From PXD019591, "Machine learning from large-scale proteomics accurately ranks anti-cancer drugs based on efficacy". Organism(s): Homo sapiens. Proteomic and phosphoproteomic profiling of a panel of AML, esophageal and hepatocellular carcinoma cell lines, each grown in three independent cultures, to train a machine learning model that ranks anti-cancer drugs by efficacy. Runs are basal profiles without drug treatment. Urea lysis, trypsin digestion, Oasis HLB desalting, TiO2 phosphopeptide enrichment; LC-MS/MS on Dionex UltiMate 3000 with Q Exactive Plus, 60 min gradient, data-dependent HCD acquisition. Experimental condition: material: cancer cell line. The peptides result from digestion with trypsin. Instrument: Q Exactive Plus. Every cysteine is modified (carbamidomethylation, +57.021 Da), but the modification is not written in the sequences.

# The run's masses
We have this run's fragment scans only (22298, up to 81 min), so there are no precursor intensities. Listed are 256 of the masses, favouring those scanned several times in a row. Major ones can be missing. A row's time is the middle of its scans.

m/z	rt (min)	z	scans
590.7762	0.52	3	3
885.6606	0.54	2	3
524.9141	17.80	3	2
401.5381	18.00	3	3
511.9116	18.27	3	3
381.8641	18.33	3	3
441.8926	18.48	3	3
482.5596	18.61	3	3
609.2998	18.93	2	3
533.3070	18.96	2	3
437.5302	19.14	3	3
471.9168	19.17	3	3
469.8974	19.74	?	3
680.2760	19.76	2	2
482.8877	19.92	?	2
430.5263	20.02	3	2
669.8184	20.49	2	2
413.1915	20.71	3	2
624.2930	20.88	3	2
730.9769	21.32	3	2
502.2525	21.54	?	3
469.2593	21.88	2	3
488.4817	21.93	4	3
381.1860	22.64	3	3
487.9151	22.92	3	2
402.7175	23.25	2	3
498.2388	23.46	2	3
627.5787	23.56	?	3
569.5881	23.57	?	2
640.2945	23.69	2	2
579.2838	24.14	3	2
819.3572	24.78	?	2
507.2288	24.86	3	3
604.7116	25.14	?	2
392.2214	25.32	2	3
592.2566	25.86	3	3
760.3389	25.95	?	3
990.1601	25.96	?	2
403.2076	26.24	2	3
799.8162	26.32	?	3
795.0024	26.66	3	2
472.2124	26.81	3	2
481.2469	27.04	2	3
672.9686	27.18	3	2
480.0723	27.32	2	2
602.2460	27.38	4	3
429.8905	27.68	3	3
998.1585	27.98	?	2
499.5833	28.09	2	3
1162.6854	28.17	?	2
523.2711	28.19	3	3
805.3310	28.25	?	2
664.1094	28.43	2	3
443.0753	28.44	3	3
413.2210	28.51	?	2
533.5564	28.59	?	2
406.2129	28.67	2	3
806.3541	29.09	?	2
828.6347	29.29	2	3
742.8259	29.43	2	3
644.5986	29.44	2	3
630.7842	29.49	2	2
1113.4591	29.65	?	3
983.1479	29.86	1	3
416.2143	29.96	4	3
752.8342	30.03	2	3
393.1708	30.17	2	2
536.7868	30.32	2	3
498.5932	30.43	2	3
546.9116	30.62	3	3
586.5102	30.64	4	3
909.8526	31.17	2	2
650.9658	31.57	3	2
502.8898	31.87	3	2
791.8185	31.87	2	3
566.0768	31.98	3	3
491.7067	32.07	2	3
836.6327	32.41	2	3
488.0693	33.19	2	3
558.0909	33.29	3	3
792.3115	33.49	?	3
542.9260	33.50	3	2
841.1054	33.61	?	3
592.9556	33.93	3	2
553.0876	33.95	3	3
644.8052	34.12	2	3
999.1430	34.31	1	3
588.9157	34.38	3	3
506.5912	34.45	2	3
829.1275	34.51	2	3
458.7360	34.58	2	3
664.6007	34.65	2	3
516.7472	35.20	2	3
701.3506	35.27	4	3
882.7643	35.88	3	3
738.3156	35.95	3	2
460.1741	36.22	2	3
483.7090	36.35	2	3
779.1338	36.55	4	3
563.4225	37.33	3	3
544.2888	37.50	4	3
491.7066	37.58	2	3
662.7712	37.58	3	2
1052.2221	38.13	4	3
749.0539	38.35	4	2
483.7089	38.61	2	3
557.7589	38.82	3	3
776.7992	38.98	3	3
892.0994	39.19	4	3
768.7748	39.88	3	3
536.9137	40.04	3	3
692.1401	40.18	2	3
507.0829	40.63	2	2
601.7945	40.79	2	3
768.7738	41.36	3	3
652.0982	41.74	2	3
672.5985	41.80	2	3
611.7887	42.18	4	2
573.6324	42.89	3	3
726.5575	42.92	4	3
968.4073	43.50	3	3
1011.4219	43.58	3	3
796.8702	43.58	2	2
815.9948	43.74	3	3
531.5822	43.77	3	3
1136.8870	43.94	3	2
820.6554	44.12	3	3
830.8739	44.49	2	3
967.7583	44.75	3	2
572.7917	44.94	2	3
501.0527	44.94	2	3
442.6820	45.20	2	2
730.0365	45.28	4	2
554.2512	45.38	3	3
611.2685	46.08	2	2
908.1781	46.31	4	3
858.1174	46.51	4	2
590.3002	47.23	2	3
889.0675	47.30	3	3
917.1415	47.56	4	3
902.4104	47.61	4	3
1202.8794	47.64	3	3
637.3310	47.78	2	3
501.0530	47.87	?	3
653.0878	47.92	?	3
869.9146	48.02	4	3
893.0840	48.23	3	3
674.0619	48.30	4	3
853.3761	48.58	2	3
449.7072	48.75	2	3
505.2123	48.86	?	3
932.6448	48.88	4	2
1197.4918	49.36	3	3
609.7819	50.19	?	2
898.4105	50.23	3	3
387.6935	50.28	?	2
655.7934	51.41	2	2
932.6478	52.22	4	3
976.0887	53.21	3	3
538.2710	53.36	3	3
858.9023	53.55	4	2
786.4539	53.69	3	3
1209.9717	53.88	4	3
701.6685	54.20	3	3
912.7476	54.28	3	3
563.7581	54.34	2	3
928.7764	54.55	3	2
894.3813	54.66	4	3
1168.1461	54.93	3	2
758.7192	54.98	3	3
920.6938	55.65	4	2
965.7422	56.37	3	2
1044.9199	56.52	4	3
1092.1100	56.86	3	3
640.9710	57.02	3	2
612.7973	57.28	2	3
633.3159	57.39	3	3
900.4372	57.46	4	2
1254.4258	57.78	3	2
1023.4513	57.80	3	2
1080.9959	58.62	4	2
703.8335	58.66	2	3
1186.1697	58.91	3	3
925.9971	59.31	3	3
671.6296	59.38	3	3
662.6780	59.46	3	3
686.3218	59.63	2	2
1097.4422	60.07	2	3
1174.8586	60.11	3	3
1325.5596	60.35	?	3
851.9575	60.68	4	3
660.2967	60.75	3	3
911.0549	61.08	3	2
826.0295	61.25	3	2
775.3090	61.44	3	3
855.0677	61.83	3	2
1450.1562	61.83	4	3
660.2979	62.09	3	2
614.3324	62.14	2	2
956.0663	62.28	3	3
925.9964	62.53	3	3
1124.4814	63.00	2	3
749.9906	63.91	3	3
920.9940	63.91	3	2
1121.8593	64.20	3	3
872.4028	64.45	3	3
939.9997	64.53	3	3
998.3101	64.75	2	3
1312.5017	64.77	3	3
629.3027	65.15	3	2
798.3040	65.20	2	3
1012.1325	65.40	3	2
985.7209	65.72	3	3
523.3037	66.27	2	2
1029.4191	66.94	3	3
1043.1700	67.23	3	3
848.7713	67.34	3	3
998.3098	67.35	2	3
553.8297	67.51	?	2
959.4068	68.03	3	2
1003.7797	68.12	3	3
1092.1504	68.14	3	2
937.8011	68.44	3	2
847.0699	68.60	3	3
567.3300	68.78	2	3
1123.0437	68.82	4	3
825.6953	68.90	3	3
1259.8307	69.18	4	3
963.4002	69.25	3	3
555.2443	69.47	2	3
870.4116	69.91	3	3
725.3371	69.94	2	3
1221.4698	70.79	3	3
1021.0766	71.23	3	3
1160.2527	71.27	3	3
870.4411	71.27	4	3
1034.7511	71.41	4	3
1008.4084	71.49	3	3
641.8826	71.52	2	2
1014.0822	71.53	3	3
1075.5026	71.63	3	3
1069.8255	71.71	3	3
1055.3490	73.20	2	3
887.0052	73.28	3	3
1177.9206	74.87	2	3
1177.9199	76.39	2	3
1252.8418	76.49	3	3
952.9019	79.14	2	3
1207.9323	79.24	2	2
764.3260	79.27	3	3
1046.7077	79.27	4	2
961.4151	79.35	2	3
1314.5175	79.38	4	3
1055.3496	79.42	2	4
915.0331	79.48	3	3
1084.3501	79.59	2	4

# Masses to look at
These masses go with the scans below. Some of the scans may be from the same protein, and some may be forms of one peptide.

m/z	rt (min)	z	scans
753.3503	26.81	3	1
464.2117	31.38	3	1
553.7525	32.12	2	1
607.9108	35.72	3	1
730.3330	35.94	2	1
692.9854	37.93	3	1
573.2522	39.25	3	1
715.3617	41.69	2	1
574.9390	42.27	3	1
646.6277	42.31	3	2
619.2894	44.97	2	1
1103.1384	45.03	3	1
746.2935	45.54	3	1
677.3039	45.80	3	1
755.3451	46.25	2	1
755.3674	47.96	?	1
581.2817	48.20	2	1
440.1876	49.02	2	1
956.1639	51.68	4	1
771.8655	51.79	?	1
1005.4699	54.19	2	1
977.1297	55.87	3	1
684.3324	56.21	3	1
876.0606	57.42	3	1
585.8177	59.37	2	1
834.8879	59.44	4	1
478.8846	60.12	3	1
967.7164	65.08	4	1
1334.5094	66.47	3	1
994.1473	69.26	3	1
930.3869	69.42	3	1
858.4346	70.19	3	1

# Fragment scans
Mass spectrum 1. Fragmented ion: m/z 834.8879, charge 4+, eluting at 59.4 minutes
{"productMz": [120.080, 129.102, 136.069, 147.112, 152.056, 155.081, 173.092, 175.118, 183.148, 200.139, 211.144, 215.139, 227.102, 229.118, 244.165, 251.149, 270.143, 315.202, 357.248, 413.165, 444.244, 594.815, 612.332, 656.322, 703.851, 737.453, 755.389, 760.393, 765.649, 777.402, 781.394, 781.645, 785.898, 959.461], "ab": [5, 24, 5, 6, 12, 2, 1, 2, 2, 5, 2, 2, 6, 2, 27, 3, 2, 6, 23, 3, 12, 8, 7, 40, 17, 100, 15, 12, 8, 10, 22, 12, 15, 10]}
Top hit: PEEM[Oxidation]DKPLISLHLVDS[Phospho]DSS[Phospho]LAKVPDEAPK
ID confidence: weak
Close rivals: PEEM[Oxidation]DKPLISLHLVDS[Phospho]DS[Phospho]SLAKVPDEAPK [very weak]
Fragment matches, assuming the first: y1-H2O = 129.102, y1 = 147.112, b2 = 227.102, y2 = 244.165, y3 = 315.202, internal-PDEA = 413.165, y4 = 444.244, y12-H3PO4++ = 612.332, y6 = 656.322, b12++ = 703.851, y7 = 755.389, b13++ = 760.393, b17-H3PO4++ = 959.461

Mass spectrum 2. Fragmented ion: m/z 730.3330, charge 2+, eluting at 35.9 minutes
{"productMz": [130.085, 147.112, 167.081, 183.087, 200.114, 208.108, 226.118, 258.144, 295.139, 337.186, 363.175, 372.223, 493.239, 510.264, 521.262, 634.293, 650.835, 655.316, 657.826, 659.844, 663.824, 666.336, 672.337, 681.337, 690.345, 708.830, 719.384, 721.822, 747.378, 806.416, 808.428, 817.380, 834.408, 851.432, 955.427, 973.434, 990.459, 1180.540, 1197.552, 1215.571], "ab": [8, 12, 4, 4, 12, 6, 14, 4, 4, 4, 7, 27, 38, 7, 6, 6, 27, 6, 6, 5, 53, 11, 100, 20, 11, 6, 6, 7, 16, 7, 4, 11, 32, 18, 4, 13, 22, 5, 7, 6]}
Top hit: unidentified

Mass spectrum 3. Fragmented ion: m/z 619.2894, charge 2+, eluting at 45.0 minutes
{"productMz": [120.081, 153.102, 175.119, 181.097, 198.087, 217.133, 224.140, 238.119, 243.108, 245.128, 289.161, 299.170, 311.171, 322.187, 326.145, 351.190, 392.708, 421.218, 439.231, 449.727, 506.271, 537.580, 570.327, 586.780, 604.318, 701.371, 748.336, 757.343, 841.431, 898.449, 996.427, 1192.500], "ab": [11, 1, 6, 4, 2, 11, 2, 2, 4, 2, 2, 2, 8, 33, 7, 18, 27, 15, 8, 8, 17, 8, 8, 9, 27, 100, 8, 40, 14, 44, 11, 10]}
Top hit: GAIGGT[Phospho]PPAFNR
ID confidence: very strong
Fragment matches: Imm-F = 120.081, y1 = 175.119, b3-H2O = 224.140, y2 = 289.161, b4 = 299.170, y6++ = 351.190, y7-H3PO4++ = 392.708, y8-H3PO4++ = 421.218, b6-H3PO4 = 439.231, y9-H3PO4++ = 449.727, y10-H3PO4++ = 506.271, y5 = 604.318, y6 = 701.371, y8-H3PO4 = 841.431, y9-H3PO4 = 898.449, y9 = 996.427

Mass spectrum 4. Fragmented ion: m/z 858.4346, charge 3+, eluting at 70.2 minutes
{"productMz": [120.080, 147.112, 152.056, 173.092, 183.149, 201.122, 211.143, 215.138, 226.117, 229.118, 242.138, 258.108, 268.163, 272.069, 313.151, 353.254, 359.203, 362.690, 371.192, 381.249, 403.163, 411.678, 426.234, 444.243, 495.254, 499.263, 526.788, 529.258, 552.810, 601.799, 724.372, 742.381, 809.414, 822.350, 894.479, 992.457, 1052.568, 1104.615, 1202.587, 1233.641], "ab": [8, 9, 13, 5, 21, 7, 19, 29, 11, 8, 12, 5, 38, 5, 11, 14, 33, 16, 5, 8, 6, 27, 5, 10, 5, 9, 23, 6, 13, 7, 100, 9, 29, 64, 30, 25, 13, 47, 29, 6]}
Top hit: ATSALSLELQEVEPLGLPQAS[Phospho]PSR
ID confidence: strong
Fragment matches: b2 = 173.092, internal-PL-CO = 183.149, internal-LS = 201.122, internal-PL = 211.143, internal-PQ = 226.117, internal-EV = 229.118, internal-QE = 258.108, internal-PLG = 268.163, b4-H2O = 313.151, y3 = 359.203, y7-H3PO4++ = 362.690, internal-ELQ = 371.192, internal-PLGL = 381.249, y7-NH3++ = 403.163, y7++ = 411.678, b5-H2O = 426.234, b5 = 444.243, y5-H3PO4 = 499.263, y11-H3PO4++ = 552.810, y11++ = 601.799, y7-H3PO4 = 724.372, y7 = 822.350, y9-H3PO4 = 894.479, y9 = 992.457, y11-H3PO4 = 1104.615, y11 = 1202.587

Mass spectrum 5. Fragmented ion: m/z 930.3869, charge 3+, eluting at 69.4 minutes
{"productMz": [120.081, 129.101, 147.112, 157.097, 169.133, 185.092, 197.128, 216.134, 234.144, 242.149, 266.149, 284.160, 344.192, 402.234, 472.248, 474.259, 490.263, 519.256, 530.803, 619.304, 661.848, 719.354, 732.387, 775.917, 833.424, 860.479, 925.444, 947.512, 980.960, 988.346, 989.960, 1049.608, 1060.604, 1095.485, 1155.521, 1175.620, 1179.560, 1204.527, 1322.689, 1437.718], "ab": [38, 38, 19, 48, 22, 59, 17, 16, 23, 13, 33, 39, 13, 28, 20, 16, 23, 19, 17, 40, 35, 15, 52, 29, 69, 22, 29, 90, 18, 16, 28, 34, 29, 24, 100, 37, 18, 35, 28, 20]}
Top hit: SPVFS[Phospho]DEDS[Phospho]DLDFDISKLEQQSK
ID confidence: very strong
Fragment matches: Imm-F = 120.081, y1-H2O = 129.101, y1 = 147.112, a2 = 157.097, internal-PV-CO = 169.133, b2 = 185.092, internal-PV = 197.128, y2-H2O = 216.134, y2 = 234.144, b3-H2O = 266.149, b3 = 284.160, y3-H2O = 344.192, y4-H2O = 472.248, y8++ = 474.259, y4 = 490.263, y9++ = 530.803, y5 = 619.304, y11++ = 661.848, y12++ = 719.354, y6 = 732.387, y14++ = 833.424, y7 = 860.479, y16-H3PO4++ = 925.444, y8 = 947.512, y17-H3PO4++ = 989.960, y9 = 1060.604, y10 = 1175.620, y11 = 1322.689, y12 = 1437.718

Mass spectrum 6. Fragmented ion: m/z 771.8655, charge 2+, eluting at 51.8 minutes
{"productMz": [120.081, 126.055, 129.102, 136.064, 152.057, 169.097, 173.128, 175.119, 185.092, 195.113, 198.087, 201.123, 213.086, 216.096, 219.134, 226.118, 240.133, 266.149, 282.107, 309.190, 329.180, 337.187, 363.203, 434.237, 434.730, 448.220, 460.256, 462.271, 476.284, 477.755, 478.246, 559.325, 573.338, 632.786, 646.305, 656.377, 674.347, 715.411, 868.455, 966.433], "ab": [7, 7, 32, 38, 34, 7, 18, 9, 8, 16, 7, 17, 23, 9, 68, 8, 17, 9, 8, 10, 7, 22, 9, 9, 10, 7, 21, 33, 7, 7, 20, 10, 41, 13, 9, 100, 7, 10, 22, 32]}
Top hit: [Gln->pyro-Glu]-QAPLPSPES[Phospho]LDLGR
ID confidence: strong
Fragment matches: y1 = 175.119, y8-H3PO4++ = 434.730, y4 = 460.256, y9-H3PO4++ = 478.246, y5 = 573.338, b7 = 674.347, y8-H3PO4 = 868.455, y8 = 966.433

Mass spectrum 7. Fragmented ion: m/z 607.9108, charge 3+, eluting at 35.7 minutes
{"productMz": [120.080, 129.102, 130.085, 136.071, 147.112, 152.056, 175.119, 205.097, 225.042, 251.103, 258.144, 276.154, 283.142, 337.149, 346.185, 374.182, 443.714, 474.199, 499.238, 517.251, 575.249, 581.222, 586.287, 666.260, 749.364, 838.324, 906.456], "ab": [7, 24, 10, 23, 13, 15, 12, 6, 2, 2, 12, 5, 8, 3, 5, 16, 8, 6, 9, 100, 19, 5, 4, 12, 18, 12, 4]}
Top hit: SYS[Phospho]CQVMHEGSTVEK
ID confidence: weak
Close rivals: S[Phospho]YSCQVMHEGSTVEK [very weak]
Fragment matches, assuming the first: y1-H2O = 129.102, y1-NH3 = 130.085, y1 = 147.112, b2 = 251.103, y2-H2O = 258.144, y2 = 276.154, y8++ = 443.714, parent-H3PO4+++ = 575.249, b10-H3PO4++ = 581.222, y7 = 749.364

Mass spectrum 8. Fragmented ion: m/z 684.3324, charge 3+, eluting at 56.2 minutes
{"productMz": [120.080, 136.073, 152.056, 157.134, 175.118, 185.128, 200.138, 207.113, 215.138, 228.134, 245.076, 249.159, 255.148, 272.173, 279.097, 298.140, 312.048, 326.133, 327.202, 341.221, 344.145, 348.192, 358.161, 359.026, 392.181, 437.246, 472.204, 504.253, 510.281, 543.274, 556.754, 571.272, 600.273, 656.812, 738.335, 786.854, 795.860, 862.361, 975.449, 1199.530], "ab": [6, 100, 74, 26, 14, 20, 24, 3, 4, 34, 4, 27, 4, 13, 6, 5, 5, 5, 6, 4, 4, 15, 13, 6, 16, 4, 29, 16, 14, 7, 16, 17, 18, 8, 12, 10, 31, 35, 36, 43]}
Top hit: LAYIDYLSHLNEDNNTR
ID confidence: very strong
Fragment matches: Imm-Y = 136.073, a2 = 157.134, y1 = 175.118, b2 = 185.128, internal-LN-CO = 200.138, internal-LN = 228.134, internal-ED = 245.076, internal-DY = 279.097, b3 = 348.192, internal-YID = 392.181, internal-LNED = 472.204, y4 = 504.253, y9++ = 556.754, y10++ = 600.273, y11++ = 656.812, y12++ = 738.335, y13-H2O++ = 786.854, y13++ = 795.860, y7 = 862.361, y8 = 975.449, y10 = 1199.530

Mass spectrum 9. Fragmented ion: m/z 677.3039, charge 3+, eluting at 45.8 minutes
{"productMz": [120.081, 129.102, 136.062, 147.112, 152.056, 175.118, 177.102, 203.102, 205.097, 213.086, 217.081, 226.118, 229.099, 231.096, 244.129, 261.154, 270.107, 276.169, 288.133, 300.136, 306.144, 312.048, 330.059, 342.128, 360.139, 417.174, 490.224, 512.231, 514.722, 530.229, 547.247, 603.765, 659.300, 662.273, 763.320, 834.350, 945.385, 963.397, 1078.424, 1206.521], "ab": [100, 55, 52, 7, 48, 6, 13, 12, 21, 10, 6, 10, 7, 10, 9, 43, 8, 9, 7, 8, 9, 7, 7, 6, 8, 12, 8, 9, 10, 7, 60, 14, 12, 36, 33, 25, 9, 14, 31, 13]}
Top hit: FGTEELFKDEATDGGGDNK
ID confidence: very strong
Fragment matches: Imm-F = 120.081, y1-H2O = 129.102, y1 = 147.112, a2 = 177.102, internal-TE-CO = 203.102, b2 = 205.097, internal-TE-H2O = 213.086, internal-TD = 217.081, internal-TE = 231.096, y2-NH3 = 244.129, y2 = 261.154, internal-FK = 276.169, b3-H2O = 288.133, b3 = 306.144, internal-TEE-H2O = 342.128, internal-TEE = 360.139, b4-H2O = 417.174, y5 = 490.224, y6 = 547.247, y12++ = 603.765, b6-H2O = 659.300, y7 = 662.273, y8 = 763.320, y9 = 834.350, y10-H2O = 945.385, y10 = 963.397, y11 = 1078.424, y12 = 1206.521

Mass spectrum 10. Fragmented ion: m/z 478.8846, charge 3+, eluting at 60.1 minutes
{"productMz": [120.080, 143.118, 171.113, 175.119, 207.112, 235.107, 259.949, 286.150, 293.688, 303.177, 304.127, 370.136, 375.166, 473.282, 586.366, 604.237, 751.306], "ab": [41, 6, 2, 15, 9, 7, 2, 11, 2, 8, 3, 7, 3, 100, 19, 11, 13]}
Top hit: SFS[Phospho]ADNFIGIQR
ID confidence: strong
Close rivals: S[Phospho]FSADNFIGIQR [very weak]
Fragment matches, assuming the first: Imm-F = 120.080, internal-IG-CO = 143.118, internal-IG = 171.113, y1 = 175.119, a2 = 207.112, b2 = 235.107, y2-NH3 = 286.150, y5++ = 293.688, y2 = 303.177, b3-H3PO4 = 304.127, b4-H3PO4 = 375.166, y4 = 473.282, y5 = 586.366, b6-H3PO4 = 604.237, b7-H3PO4 = 751.306

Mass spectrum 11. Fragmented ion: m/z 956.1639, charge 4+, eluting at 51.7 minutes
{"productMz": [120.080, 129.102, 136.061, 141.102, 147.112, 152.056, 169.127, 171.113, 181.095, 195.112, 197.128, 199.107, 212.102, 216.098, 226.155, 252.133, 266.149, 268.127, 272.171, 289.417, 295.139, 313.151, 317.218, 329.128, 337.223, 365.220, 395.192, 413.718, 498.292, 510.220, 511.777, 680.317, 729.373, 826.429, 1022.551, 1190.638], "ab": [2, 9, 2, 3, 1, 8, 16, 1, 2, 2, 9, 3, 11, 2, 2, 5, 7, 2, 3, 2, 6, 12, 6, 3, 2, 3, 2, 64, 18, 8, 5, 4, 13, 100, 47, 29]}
Top hit: no confident match

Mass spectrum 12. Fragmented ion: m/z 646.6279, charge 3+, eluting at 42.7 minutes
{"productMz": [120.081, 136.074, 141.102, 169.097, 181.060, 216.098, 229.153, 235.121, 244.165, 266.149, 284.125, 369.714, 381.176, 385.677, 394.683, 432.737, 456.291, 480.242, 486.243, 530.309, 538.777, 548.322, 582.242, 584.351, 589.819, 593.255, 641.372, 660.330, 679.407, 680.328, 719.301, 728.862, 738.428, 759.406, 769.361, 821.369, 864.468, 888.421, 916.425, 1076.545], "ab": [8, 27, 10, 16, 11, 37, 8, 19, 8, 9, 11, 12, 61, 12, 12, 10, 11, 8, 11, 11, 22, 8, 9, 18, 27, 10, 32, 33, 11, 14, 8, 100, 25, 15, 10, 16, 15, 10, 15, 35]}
Top hit: SQPAPPADPDGS[Phospho]PGGAARPI
ID confidence: very strong
Fragment matches: internal-PA-CO = 141.102, internal-PA = 169.097, b2 = 216.098, y2 = 229.153, internal-PAP = 266.149, internal-PAD = 284.125, y8++ = 369.714, internal-PPAD = 381.176, y10-H3PO4++ = 432.737, y4 = 456.291, y12-H3PO4++ = 538.777, y6 = 584.351, internal-PPADPD = 593.255, y7 = 641.372, y15-H3PO4++ = 680.328, y16-H3PO4++ = 728.862, y8 = 738.428, y10-H3PO4 = 864.468, y12-H3PO4 = 1076.545

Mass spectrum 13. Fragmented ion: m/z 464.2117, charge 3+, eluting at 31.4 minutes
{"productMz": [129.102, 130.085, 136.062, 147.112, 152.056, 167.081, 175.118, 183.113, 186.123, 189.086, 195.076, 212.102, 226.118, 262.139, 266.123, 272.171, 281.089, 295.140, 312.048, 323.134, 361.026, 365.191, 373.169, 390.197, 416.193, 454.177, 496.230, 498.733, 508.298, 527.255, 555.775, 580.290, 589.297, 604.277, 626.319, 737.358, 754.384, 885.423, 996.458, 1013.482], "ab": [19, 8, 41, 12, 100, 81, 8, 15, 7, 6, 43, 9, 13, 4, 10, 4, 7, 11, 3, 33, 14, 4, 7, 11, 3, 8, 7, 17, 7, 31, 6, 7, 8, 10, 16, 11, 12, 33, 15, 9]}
Top hit: LS[Phospho]PQMQVHQDK
ID confidence: very strong
Fragment matches: y1-H2O = 129.102, y1-NH3 = 130.085, y1 = 147.112, b2-H3PO4 = 183.113, y2 = 262.139, b2 = 281.089, internal-QVH = 365.191, y3-NH3 = 373.169, y3 = 390.197, internal-MQVH = 496.230, y8-NH3++ = 498.733, y4 = 527.255, y9++ = 555.775, y5 = 626.319, y6-NH3 = 737.358, y6 = 754.384, y7 = 885.423, y8-NH3 = 996.458, y8 = 1013.482

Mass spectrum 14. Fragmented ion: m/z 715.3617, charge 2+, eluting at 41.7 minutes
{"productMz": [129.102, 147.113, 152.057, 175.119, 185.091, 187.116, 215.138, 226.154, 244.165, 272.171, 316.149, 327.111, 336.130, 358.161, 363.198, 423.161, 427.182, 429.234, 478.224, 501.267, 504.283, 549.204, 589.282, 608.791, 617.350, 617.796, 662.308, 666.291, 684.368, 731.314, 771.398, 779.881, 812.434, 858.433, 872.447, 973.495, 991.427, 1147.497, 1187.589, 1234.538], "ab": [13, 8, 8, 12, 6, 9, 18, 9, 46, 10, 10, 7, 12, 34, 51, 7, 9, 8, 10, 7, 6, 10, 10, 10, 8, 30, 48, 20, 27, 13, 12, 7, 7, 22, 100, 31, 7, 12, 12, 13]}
Top hit: IEDVTPIPSDSTR
ID confidence: very strong
Fragment matches: y1 = 175.119, internal-PS = 185.091, a2 = 215.138, internal-DVT = 316.149, b3 = 358.161, y3 = 363.198, y4 = 478.224, y6 = 662.308, y8 = 872.447, y9 = 973.495, y11 = 1187.589

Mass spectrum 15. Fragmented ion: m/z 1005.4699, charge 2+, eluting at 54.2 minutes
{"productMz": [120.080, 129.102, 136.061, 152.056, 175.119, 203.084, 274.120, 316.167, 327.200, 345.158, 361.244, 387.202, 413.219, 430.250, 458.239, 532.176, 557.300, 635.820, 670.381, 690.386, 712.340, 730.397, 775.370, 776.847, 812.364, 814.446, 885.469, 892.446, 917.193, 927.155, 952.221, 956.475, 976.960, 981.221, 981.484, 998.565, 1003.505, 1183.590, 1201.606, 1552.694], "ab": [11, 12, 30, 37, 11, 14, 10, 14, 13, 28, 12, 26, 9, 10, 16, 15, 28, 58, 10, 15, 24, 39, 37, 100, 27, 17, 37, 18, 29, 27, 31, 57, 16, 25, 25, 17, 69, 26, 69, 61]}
Top hit: MALAAPSS[Phospho]PTPESPTMLTK
ID confidence: strong
Close rivals: MALAAPS[Phospho]SPTPESPTMLTK [very weak]
Fragment matches, assuming the first: y1-H2O = 129.102, b2 = 203.084, b3 = 316.167, internal-ALAA = 327.200, y3 = 361.244, b4 = 387.202, b5 = 458.239, y12-H3PO4++ = 635.820, y6 = 690.386, y14++ = 776.847, y15++ = 812.364, parent-H3PO4++ = 956.475, y9 = 1003.505, y11-H2O = 1183.590, y11 = 1201.606, y14 = 1552.694

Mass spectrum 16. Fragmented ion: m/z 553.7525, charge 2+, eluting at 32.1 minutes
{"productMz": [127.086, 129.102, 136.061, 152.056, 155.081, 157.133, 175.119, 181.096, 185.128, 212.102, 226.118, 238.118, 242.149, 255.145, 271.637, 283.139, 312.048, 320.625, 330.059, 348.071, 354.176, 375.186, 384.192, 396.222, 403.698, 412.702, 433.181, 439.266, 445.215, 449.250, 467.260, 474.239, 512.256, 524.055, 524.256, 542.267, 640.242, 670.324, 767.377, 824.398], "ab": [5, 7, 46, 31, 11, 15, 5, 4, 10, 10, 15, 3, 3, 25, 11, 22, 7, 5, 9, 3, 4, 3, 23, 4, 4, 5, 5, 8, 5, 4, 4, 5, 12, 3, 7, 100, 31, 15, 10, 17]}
Top hit: ALGPGAPGGSS[Phospho]R
ID confidence: weak
Close rivals: ALGPGAPGGS[Phospho]SR [weak]
Fragment matches, assuming the first: internal-GP-CO = 127.086, internal-GP = 155.081, a2 = 157.133, y1 = 175.119, b2 = 185.128, internal-GPG = 212.102, internal-PGA = 226.118, b3 = 242.149, y6-H3PO4++ = 271.637, internal-GPGA = 283.139, y6++ = 320.625, y9-H3PO4++ = 384.192, b5 = 396.222, y10-H3PO4++ = 412.702, y9++ = 433.181, a6 = 439.266, y5-H3PO4 = 445.215, b6-H2O = 449.250, b6 = 467.260, y6-H3PO4 = 542.267, y6 = 640.242, y8-H3PO4 = 670.324, y9-H3PO4 = 767.377, y10-H3PO4 = 824.398

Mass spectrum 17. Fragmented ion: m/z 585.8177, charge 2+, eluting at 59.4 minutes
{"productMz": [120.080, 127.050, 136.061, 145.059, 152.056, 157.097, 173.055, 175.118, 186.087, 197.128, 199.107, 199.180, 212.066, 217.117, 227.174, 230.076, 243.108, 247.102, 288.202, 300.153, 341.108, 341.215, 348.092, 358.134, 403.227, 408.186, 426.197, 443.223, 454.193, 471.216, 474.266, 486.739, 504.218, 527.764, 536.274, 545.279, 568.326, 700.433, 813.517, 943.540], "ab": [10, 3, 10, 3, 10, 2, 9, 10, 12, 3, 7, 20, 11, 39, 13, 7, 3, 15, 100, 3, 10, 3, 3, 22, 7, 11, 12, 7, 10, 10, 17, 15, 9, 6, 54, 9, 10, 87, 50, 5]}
Top hit: [Carbamyl]-QADIMLPALR
ID confidence: strong
Fragment matches: y1 = 175.118, b2 = 243.108, y2 = 288.202, internal-ADI = 300.153, b3-NH3 = 341.108, b3 = 358.134, a4 = 443.223, b4-NH3 = 454.193, b4 = 471.216

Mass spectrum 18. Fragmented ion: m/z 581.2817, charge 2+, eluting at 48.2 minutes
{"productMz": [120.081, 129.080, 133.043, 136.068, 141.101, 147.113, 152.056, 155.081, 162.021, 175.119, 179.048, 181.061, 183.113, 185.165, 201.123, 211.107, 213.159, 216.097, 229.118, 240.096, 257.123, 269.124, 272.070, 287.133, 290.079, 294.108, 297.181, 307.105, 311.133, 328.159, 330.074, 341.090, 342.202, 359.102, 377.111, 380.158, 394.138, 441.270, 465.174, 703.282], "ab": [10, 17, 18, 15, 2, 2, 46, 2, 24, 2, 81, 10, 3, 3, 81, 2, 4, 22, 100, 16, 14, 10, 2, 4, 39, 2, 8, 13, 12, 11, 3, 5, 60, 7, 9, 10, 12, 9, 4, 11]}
Top hit: DLLVQQASQC
ID confidence: very strong
Fragment matches: Imm-C(cam) = 133.043, y1 = 179.048, internal-LV-CO = 185.165, a2 = 201.123, b2-H2O = 211.107, internal-LV = 213.159, internal-SQ = 216.097, b2 = 229.118, internal-QQ = 257.123, internal-QAS-H2O = 269.124, internal-QAS = 287.133, y2-NH3 = 290.079, y2 = 307.105, internal-QQA = 328.159, b3 = 342.202, y3-NH3 = 377.111, y3 = 394.138, b4 = 441.270, y4 = 465.174, y6-H2O = 703.282

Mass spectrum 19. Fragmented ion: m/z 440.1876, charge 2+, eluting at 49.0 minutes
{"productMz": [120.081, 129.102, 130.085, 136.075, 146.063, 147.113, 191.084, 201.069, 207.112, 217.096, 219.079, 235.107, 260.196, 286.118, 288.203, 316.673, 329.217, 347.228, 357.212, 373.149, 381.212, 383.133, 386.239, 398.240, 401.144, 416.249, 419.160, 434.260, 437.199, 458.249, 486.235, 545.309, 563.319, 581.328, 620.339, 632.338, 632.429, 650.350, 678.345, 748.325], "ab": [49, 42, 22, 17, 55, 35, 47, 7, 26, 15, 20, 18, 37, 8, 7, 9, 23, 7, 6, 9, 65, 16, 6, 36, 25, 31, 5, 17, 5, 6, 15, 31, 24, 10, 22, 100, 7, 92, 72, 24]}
Top hit: MS[Phospho]FSSLK
ID confidence: strong
Fragment matches: Imm-F = 120.081, y1-H2O = 129.102, y1-NH3 = 130.085, y1 = 147.113, b2-H3PO4 = 201.069, y2 = 260.196, y3-H2O = 329.217, y3 = 347.228, y4-H2O = 416.249, y4 = 434.260, y5-H2O = 563.319, y5 = 581.328, y6-H3PO4 = 650.350, y6 = 748.325

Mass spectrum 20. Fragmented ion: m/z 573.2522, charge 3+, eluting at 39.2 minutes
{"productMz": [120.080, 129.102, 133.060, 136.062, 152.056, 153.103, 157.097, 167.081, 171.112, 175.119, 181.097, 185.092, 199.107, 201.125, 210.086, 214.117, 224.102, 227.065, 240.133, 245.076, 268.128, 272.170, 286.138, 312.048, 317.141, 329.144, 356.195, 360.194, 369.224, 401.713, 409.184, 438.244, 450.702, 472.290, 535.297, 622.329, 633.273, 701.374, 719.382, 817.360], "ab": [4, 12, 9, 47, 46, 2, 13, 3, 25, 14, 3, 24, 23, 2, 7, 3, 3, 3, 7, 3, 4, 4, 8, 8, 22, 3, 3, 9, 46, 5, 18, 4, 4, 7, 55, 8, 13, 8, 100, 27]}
Top hit: no reliable match

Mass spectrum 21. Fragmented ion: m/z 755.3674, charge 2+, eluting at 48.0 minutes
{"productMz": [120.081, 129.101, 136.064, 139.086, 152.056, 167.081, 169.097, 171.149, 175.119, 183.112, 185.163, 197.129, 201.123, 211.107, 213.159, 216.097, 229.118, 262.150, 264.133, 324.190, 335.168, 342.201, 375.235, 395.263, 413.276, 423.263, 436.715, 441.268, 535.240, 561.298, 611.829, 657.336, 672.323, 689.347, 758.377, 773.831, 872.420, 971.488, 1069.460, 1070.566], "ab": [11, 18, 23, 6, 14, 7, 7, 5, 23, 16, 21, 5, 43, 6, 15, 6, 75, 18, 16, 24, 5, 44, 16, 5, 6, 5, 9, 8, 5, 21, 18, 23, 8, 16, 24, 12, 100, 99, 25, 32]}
Top hit: EVLVVNS[Phospho]QGEISR
ID confidence: very strong
Fragment matches: y1 = 175.119, internal-VL-CO = 185.163, a2 = 201.123, b2-H2O = 211.107, internal-VL = 213.159, b2 = 229.118, y2 = 262.150, b3-H2O = 324.190, b3 = 342.201, y3 = 375.235, a4 = 413.276, b4-H2O = 423.263, y8-H3PO4++ = 436.715, b4 = 441.268, y9++ = 535.240, y5 = 561.298, y6-NH3 = 672.323, y6 = 689.347, y7-H3PO4 = 758.377, y8-H3PO4 = 872.420, y9-H3PO4 = 971.488, y9 = 1069.460, y10-H3PO4 = 1070.566

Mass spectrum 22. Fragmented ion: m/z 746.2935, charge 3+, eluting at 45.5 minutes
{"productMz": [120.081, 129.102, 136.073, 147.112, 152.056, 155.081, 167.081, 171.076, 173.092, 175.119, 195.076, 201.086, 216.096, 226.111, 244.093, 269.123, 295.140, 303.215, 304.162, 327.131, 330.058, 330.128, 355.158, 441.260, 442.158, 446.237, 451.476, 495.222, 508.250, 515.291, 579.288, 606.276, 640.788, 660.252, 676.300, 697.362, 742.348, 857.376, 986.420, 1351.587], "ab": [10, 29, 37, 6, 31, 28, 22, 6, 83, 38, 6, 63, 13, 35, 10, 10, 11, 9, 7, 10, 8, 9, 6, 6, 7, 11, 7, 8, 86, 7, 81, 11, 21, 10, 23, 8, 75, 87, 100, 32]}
Top hit: AEENTDQAS[Phospho]PQEDYAGFER
ID confidence: very strong
Fragment matches: Imm-F = 120.081, Imm-Y = 136.073, a2 = 173.092, y1 = 175.119, b2 = 201.086, internal-NT = 216.096, internal-EN = 244.093, y2 = 304.162, b3 = 330.128, internal-PQE = 355.158, y4 = 508.250, y5 = 579.288, y10++ = 606.276, y11-H3PO4++ = 640.788, b6 = 660.252, y12-H3PO4++ = 676.300, y6 = 742.348, y7 = 857.376, y8 = 986.420, y12-H3PO4 = 1351.587

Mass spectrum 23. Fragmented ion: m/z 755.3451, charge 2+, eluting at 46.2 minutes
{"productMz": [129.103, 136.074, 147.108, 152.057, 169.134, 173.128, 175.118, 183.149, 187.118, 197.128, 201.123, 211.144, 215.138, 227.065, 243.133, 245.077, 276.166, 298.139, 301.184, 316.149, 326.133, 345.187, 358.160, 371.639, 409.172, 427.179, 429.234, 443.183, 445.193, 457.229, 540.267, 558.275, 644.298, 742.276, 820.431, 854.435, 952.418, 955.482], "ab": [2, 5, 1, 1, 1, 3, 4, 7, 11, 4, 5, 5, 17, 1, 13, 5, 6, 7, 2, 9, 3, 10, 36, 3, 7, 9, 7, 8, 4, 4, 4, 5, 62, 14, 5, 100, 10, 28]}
Against scan 14, this peptide measures about 79.97 Da heavier. The peaks in common include scan 14's b3 and y1. Moved by the same mass: scan 14's y6 to 742.276, y8 to 952.418.
Top hit: IEDVTPIPSDS[Phospho]TR
ID confidence: strong
Close rivals: IEDVTPIPS[Phospho]DSTR [very weak]
Fragment matches, assuming the first: internal-VT-CO = 173.128, y1 = 175.118, internal-PI-CO = 183.149, internal-VT = 201.123, internal-PI = 211.144, a2 = 215.138, internal-ED-H2O = 227.065, b2 = 243.133, internal-ED = 245.077, y2 = 276.166, internal-DVT-H2O = 298.139, internal-DVT = 316.149, y3-H3PO4 = 345.187, b3 = 358.160, y6++ = 371.639, a4 = 429.234, internal-EDVT = 445.193, b4 = 457.229, b5-H2O = 540.267, b5 = 558.275, y6-H3PO4 = 644.298, y6 = 742.276, y8-H3PO4 = 854.435, y8 = 952.418, y9-H3PO4 = 955.482

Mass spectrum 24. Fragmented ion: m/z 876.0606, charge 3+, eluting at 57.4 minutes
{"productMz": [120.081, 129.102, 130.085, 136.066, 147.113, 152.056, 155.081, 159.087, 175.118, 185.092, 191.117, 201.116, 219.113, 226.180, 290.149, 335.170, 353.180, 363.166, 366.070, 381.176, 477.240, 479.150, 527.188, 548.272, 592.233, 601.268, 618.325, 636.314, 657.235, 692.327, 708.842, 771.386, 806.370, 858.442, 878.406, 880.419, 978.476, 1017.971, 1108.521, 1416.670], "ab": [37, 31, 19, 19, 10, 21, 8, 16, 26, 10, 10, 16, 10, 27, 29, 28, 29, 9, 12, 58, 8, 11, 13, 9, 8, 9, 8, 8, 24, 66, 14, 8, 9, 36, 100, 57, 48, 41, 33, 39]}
Top hit: [Gln->pyro-Glu]-QSS[Phospho]LLSSSGAQTPGAHHFMSEYLK
ID confidence: moderate
Close rivals: [Gln->pyro-Glu]-QS[Phospho]SLLSSSGAQTPGAHHFMSEYLK [very weak]
Fragment matches, assuming the first: Imm-F = 120.081, y1-H2O = 129.102, y1-NH3 = 130.085, y1 = 147.113, b3 = 366.070, b4-H3PO4 = 381.176, b4 = 479.150, b5 = 592.233, y12++ = 708.842, b17-H3PO4++ = 806.370, y16-H2O++ = 878.406, y19++ = 1017.971, y12 = 1416.670

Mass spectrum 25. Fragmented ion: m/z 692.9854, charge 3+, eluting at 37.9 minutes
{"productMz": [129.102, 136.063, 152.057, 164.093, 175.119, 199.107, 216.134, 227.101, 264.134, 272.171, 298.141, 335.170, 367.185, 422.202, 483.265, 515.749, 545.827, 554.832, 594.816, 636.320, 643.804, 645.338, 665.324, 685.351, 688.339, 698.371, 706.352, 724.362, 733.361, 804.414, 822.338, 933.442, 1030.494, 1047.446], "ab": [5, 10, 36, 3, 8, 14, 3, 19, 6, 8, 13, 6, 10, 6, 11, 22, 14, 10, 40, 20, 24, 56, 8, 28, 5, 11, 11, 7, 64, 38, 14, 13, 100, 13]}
Top hit: KSS[Phospho]PPASSPQPEAPTSSWR
ID confidence: weak
Close rivals: KSSPPASS[Phospho]PQPEAPTSSWR [very weak]; KSSPPAS[Phospho]SPQPEAPTSSWR [very weak]; KS[Phospho]SPPASSPQPEAPTSSWR [very weak]
Fragment matches, assuming the first: y1 = 175.119, b2-NH3 = 199.107, b2 = 216.134, internal-PE = 227.101, internal-PEA = 298.141, y6++ = 367.185, y9++ = 515.749, b8-H3PO4 = 724.362, y6 = 733.361, b8 = 822.338, y8 = 933.442, y9 = 1030.494, b10 = 1047.446

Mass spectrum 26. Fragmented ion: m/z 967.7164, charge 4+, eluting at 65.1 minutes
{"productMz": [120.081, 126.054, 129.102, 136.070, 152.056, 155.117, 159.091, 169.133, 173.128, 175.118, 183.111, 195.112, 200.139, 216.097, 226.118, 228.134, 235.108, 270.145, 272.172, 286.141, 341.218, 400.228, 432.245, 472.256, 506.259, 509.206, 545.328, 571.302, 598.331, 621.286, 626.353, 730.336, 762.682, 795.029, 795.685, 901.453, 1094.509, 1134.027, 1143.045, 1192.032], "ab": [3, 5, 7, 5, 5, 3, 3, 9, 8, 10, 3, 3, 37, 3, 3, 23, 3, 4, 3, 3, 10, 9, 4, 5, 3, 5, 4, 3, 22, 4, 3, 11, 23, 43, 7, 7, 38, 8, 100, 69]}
Top hit: NIIGDISTSTVSTPVPPPVDDTWLQSASSHS[Phospho]PTPQR
ID confidence: weak
Close rivals: NIIGDISTSTVSTPVPPPVDDTWLQSASS[Phospho]HSPTPQR [very weak]; NIIGDISTSTVSTPVPPPVDDTWLQSAS[Phospho]SHSPTPQR [very weak]; NIIGDISTSTVSTPVPPPVDDTWLQS[Phospho]ASSHSPTPQR [very weak]
Fragment matches, assuming the first: Imm-W = 159.091, y1 = 175.118, internal-PP = 195.112, a2 = 200.139, internal-QS = 216.097, internal-PQ = 226.118, b2 = 228.134, internal-IGD = 286.141, b3 = 341.218, y3 = 400.228, internal-PPPVD = 506.259, y5 = 598.331, internal-PPPVDD = 621.286, b6 = 626.353, y19+++ = 730.336, y20+++ = 762.682, y21+++ = 795.029, b9 = 901.453, y20-H3PO4++ = 1094.509, y21-H3PO4++ = 1143.045, y21++ = 1192.032

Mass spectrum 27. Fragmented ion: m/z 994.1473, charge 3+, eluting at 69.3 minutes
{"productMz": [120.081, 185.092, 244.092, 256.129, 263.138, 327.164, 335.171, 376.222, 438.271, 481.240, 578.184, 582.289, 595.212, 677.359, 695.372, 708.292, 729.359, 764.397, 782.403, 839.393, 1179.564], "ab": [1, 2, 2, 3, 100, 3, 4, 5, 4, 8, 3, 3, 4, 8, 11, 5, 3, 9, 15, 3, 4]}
Top hit: PGPTQTLSPNGENNNDIIQDNNGTIIPF
ID confidence: strong
Fragment matches: Imm-F = 120.081, internal-SP = 185.092, internal-EN = 244.092, internal-GPT = 256.129, y2 = 263.138, internal-PTQ = 327.164, b4-H2O = 335.171, y3 = 376.222, b5 = 481.240, b6 = 582.289, b7-H2O = 677.359, b7 = 695.372, b8-H2O = 764.397, b8 = 782.403, b12 = 1179.564

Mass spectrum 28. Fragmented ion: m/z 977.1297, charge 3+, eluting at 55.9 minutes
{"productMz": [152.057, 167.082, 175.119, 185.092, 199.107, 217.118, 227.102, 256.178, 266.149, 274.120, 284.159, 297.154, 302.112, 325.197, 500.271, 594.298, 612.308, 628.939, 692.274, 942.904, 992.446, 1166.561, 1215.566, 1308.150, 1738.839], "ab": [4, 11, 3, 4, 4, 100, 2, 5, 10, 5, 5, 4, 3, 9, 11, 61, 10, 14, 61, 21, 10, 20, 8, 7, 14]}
Top hit: RVS[Phospho]GPDPKPGSNCSPAQSVLSEVPSVPT
ID confidence: weak
Fragment matches: internal-SP-H2O = 167.082, internal-SP = 185.092, y2-H2O = 199.107, y2 = 217.118, b2 = 256.178, internal-VPS-H2O = 266.149, internal-VPS = 284.159, internal-PAQ = 297.154, b3-H3PO4 = 325.197, y5 = 500.271, b6-H3PO4 = 594.298, b6 = 692.274, b18-H2O++ = 942.904, b19-H2O++ = 992.446, b23-H3PO4++ = 1166.561, b23++ = 1215.566, b26-H3PO4++ = 1308.150

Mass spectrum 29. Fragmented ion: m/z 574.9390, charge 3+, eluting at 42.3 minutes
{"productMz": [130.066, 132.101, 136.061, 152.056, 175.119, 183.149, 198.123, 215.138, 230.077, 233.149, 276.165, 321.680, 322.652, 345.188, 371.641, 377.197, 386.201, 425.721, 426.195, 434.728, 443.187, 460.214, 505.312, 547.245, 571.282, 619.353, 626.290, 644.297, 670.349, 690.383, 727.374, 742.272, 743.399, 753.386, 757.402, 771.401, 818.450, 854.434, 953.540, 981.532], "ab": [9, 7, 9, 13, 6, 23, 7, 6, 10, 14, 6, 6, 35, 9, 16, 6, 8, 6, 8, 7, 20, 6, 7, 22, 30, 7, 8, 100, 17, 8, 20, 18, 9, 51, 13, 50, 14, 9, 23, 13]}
Against scan 23, the neutral mass is about 213.12 Da heavier. Recurring here: scan 23's y1, y2, y6 and y6++. Moved by the same mass: that scan's b3 to 571.282 (b5 here), b4 to 670.349 (b6 here), b5 to 771.401 (b7 here).
Top hit: GRIEDVTPIPSDS[Phospho]TR
ID confidence: strong
Fragment matches: y1 = 175.119, y2 = 276.165, y6-H3PO4++ = 322.652, y3-H3PO4 = 345.188, y6++ = 371.641, b7-H2O++ = 377.197, b7++ = 386.201, b8-H2O++ = 425.721, b8++ = 434.728, y4-H3PO4 = 460.214, y5-H3PO4 = 547.245, b5 = 571.282, y6-H3PO4 = 644.297, b6 = 670.349, y6 = 742.272, a7 = 743.399, b7-H2O = 753.386, b7 = 771.401, y8-H3PO4 = 854.434, a9 = 953.540, b9 = 981.532

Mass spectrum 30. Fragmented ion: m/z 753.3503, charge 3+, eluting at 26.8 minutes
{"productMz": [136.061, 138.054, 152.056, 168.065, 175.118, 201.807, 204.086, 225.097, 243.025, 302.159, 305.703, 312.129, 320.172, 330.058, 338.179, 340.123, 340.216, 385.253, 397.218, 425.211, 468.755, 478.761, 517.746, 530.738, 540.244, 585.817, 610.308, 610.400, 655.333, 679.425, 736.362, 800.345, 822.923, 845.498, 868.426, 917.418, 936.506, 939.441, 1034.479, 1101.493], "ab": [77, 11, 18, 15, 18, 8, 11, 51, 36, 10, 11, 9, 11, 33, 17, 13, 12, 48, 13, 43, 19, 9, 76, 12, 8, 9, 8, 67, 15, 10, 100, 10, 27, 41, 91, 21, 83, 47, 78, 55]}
Top hit: LSHSPGTSNQSQPCS[Phospho]PKPIR
ID confidence: strong
Fragment matches: y1 = 175.118, internal-SH = 225.097, y5++ = 305.703, internal-SHS = 312.129, b3-H2O = 320.172, b3 = 338.179, y6-H3PO4++ = 340.216, y3 = 385.253, a4 = 397.218, b4 = 425.211, y8-H3PO4++ = 468.755, y8++ = 517.746, y5 = 610.400, y6-H3PO4 = 679.425, y16-H3PO4++ = 868.426, y16++ = 917.418, y8-H3PO4 = 936.506, y8 = 1034.479

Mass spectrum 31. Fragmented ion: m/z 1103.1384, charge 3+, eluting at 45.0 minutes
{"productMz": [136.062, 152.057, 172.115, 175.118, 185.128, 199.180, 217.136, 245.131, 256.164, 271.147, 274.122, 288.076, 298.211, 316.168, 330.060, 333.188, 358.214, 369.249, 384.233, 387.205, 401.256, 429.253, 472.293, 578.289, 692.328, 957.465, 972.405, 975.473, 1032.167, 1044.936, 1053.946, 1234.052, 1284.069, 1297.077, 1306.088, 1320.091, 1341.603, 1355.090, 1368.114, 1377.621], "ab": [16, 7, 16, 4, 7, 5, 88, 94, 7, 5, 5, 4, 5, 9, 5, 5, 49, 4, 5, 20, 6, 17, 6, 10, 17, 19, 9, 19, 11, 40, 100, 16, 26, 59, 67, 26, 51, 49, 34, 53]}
Top hit: MLLAAGSAASGNNHRDDDTAS[Phospho]VTS[Phospho]LNSSATGR
ID confidence: very weak
Close rivals: MLLAAGS[Phospho]AASGNNHRDDDTASVTS[Phospho]LNSSATGR [very weak]; MLLAAGSAASGNNHRDDDT[Phospho]ASVTS[Phospho]LNSSATGR [very weak]; MLLAAGSAAS[Phospho]GNNHRDDDTASVTS[Phospho]LNSSATGR [very weak]
Fragment matches, assuming the first: y1 = 175.118, a2 = 217.136, b2 = 245.131, internal-LAA = 256.164, internal-LLA = 298.211, y3 = 333.188, b3 = 358.214, internal-LLAA = 369.249, a4 = 401.256, b4 = 429.253, y6 = 578.289, y7 = 692.328, y9 = 972.405, y10-H3PO4 = 975.473

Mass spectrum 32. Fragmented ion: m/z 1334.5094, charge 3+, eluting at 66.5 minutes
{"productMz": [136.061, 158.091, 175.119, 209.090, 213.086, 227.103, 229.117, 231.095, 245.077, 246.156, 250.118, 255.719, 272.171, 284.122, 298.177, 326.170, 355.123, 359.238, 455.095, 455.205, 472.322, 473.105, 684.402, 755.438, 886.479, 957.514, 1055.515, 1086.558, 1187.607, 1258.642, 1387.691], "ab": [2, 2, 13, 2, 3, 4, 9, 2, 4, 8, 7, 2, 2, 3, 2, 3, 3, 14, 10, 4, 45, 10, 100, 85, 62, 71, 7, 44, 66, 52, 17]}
Top hit: IDEPST[Phospho]PYHSMMGDDEDACS[Phospho]DTEATEAMAPDILAR
ID confidence: very weak
Close rivals: IDEPS[Phospho]T[Phospho]PYHSMMGDDEDACSDTEATEAMAPDILAR [very weak]; IDEPST[Phospho]PYHS[Phospho]MMGDDEDACSDTEATEAMAPDILAR [very weak]; IDEPS[Phospho]TPYHSMMGDDEDACS[Phospho]DTEATEAMAPDILAR [very weak]
Fragment matches, assuming the first: y1-NH3 = 158.091, y1 = 175.119, internal-EP-H2O = 209.090, internal-PD = 213.086, internal-EP = 227.103, b2 = 229.117, internal-TE = 231.095, internal-DE = 245.077, y2 = 246.156, internal-APD = 284.122, internal-PDI = 326.170, y3 = 359.238, y4 = 472.322, y6 = 684.402, y7 = 755.438, y8 = 886.479, y9 = 957.514, y10 = 1086.558, y11 = 1187.607, y12 = 1258.642, y13 = 1387.691

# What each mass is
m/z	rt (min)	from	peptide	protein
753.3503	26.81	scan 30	LSHSPGTSNQSQPCS[Phospho]PKPIR	PCIF1
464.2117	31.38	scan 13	LS[Phospho]PQMQVHQDK	BPTF
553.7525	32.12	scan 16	ALGPGAPGGSS[Phospho]R (site uncertain)	IGLL1
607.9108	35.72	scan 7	SYS[Phospho]CQVMHEGSTVEK (site uncertain)	IGLL1
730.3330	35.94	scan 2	unlabelled	-
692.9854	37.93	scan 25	KSS[Phospho]PPASSPQPEAPTSSWR (site uncertain)	GRK6
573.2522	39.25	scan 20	unlabelled	-
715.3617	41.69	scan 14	IEDVTPIPSDSTR	RPS14
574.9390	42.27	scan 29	GRIEDVTPIPSDS[Phospho]TR	RPS14
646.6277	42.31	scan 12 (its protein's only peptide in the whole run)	SQPAPPADPDGS[Phospho]PGGAARPI	LYL1 (rests on one peptide)
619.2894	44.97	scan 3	GAIGGT[Phospho]PPAFNR	NONO
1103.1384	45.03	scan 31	MLLAAGSAASGNNHRDDDTAS[Phospho]VTS[Phospho]LNSSATGR (only a guess)	TAF1, if the peptide is right
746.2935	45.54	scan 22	AEENTDQAS[Phospho]PQEDYAGFER	MDN1
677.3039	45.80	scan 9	FGTEELFKDEATDGGGDNK	CHD4
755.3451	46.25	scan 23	IEDVTPIPSDS[Phospho]TR (site uncertain)	RPS14
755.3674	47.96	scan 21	EVLVVNS[Phospho]QGEISR	BPTF
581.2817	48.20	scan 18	DLLVQQASQC	HNRNPUL2
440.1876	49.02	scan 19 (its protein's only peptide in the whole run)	MS[Phospho]FSSLK	NF2 (rests on one peptide)
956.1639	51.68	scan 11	unlabelled	-
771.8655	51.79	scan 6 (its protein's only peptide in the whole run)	[Gln->pyro-Glu]-QAPLPSPES[Phospho]LDLGR	NFATC3 (rests on one peptide)
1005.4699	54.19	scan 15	MALAAPSS[Phospho]PTPESPTMLTK (site uncertain)	INCENP
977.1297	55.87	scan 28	RVS[Phospho]GPDPKPGSNCSPAQSVLSEVPSVPT (uncertain)	UBA1, if the peptide is right
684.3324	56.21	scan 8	LAYIDYLSHLNEDNNTR	CSTF3
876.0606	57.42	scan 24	[Gln->pyro-Glu]-QSS[Phospho]LLSSSGAQTPGAHHFMSEYLK (site uncertain)	MED26
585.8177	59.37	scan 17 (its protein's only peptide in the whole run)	[Carbamyl]-QADIMLPALR	EPPK1 (rests on one peptide)
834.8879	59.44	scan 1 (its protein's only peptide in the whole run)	PEEM[Oxidation]DKPLISLHLVDS[Phospho]DSS[Phospho]LAKVPDEAPK (site uncertain)	STEAP3 (rests on one peptide)
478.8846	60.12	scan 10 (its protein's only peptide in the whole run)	SFS[Phospho]ADNFIGIQR (site uncertain)	CCNYL1 (rests on one peptide)
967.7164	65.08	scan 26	NIIGDISTSTVSTPVPPPVDDTWLQSASSHS[Phospho]PTPQR (site uncertain)	DNM2
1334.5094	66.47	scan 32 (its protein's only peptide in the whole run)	IDEPST[Phospho]PYHSMMGDDEDACS[Phospho]DTEATEAMAPDILAR (only a guess)	PPP1R2, if the peptide is right (rests on one peptide)
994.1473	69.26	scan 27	PGPTQTLSPNGENNNDIIQDNNGTIIPF	MAPRE2
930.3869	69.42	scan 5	SPVFS[Phospho]DEDS[Phospho]DLDFDISKLEQQSK	MPHOSPH10
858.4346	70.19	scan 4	ATSALSLELQEVEPLGLPQAS[Phospho]PSR	EDC4

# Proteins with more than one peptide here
- Scans 7 and 16: 2 peptides of Immunoglobulin lambda-like polypeptide 1 (IGLL1, P15814). These scans cover residues 49-60 and 191-205 of its 213 residues.
- Scans 13 and 21: 2 peptides of Nucleosome-remodeling factor subunit BPTF (BPTF, Q12830). These scans cover residues 811-823 and 2369-2379 of its 3046 residues.
- Scans 14, 23 and 29: 2 peptides of Small ribosomal subunit protein uS11 (RPS14, P62263). These scans cover residues 127-141 of its 151 residues.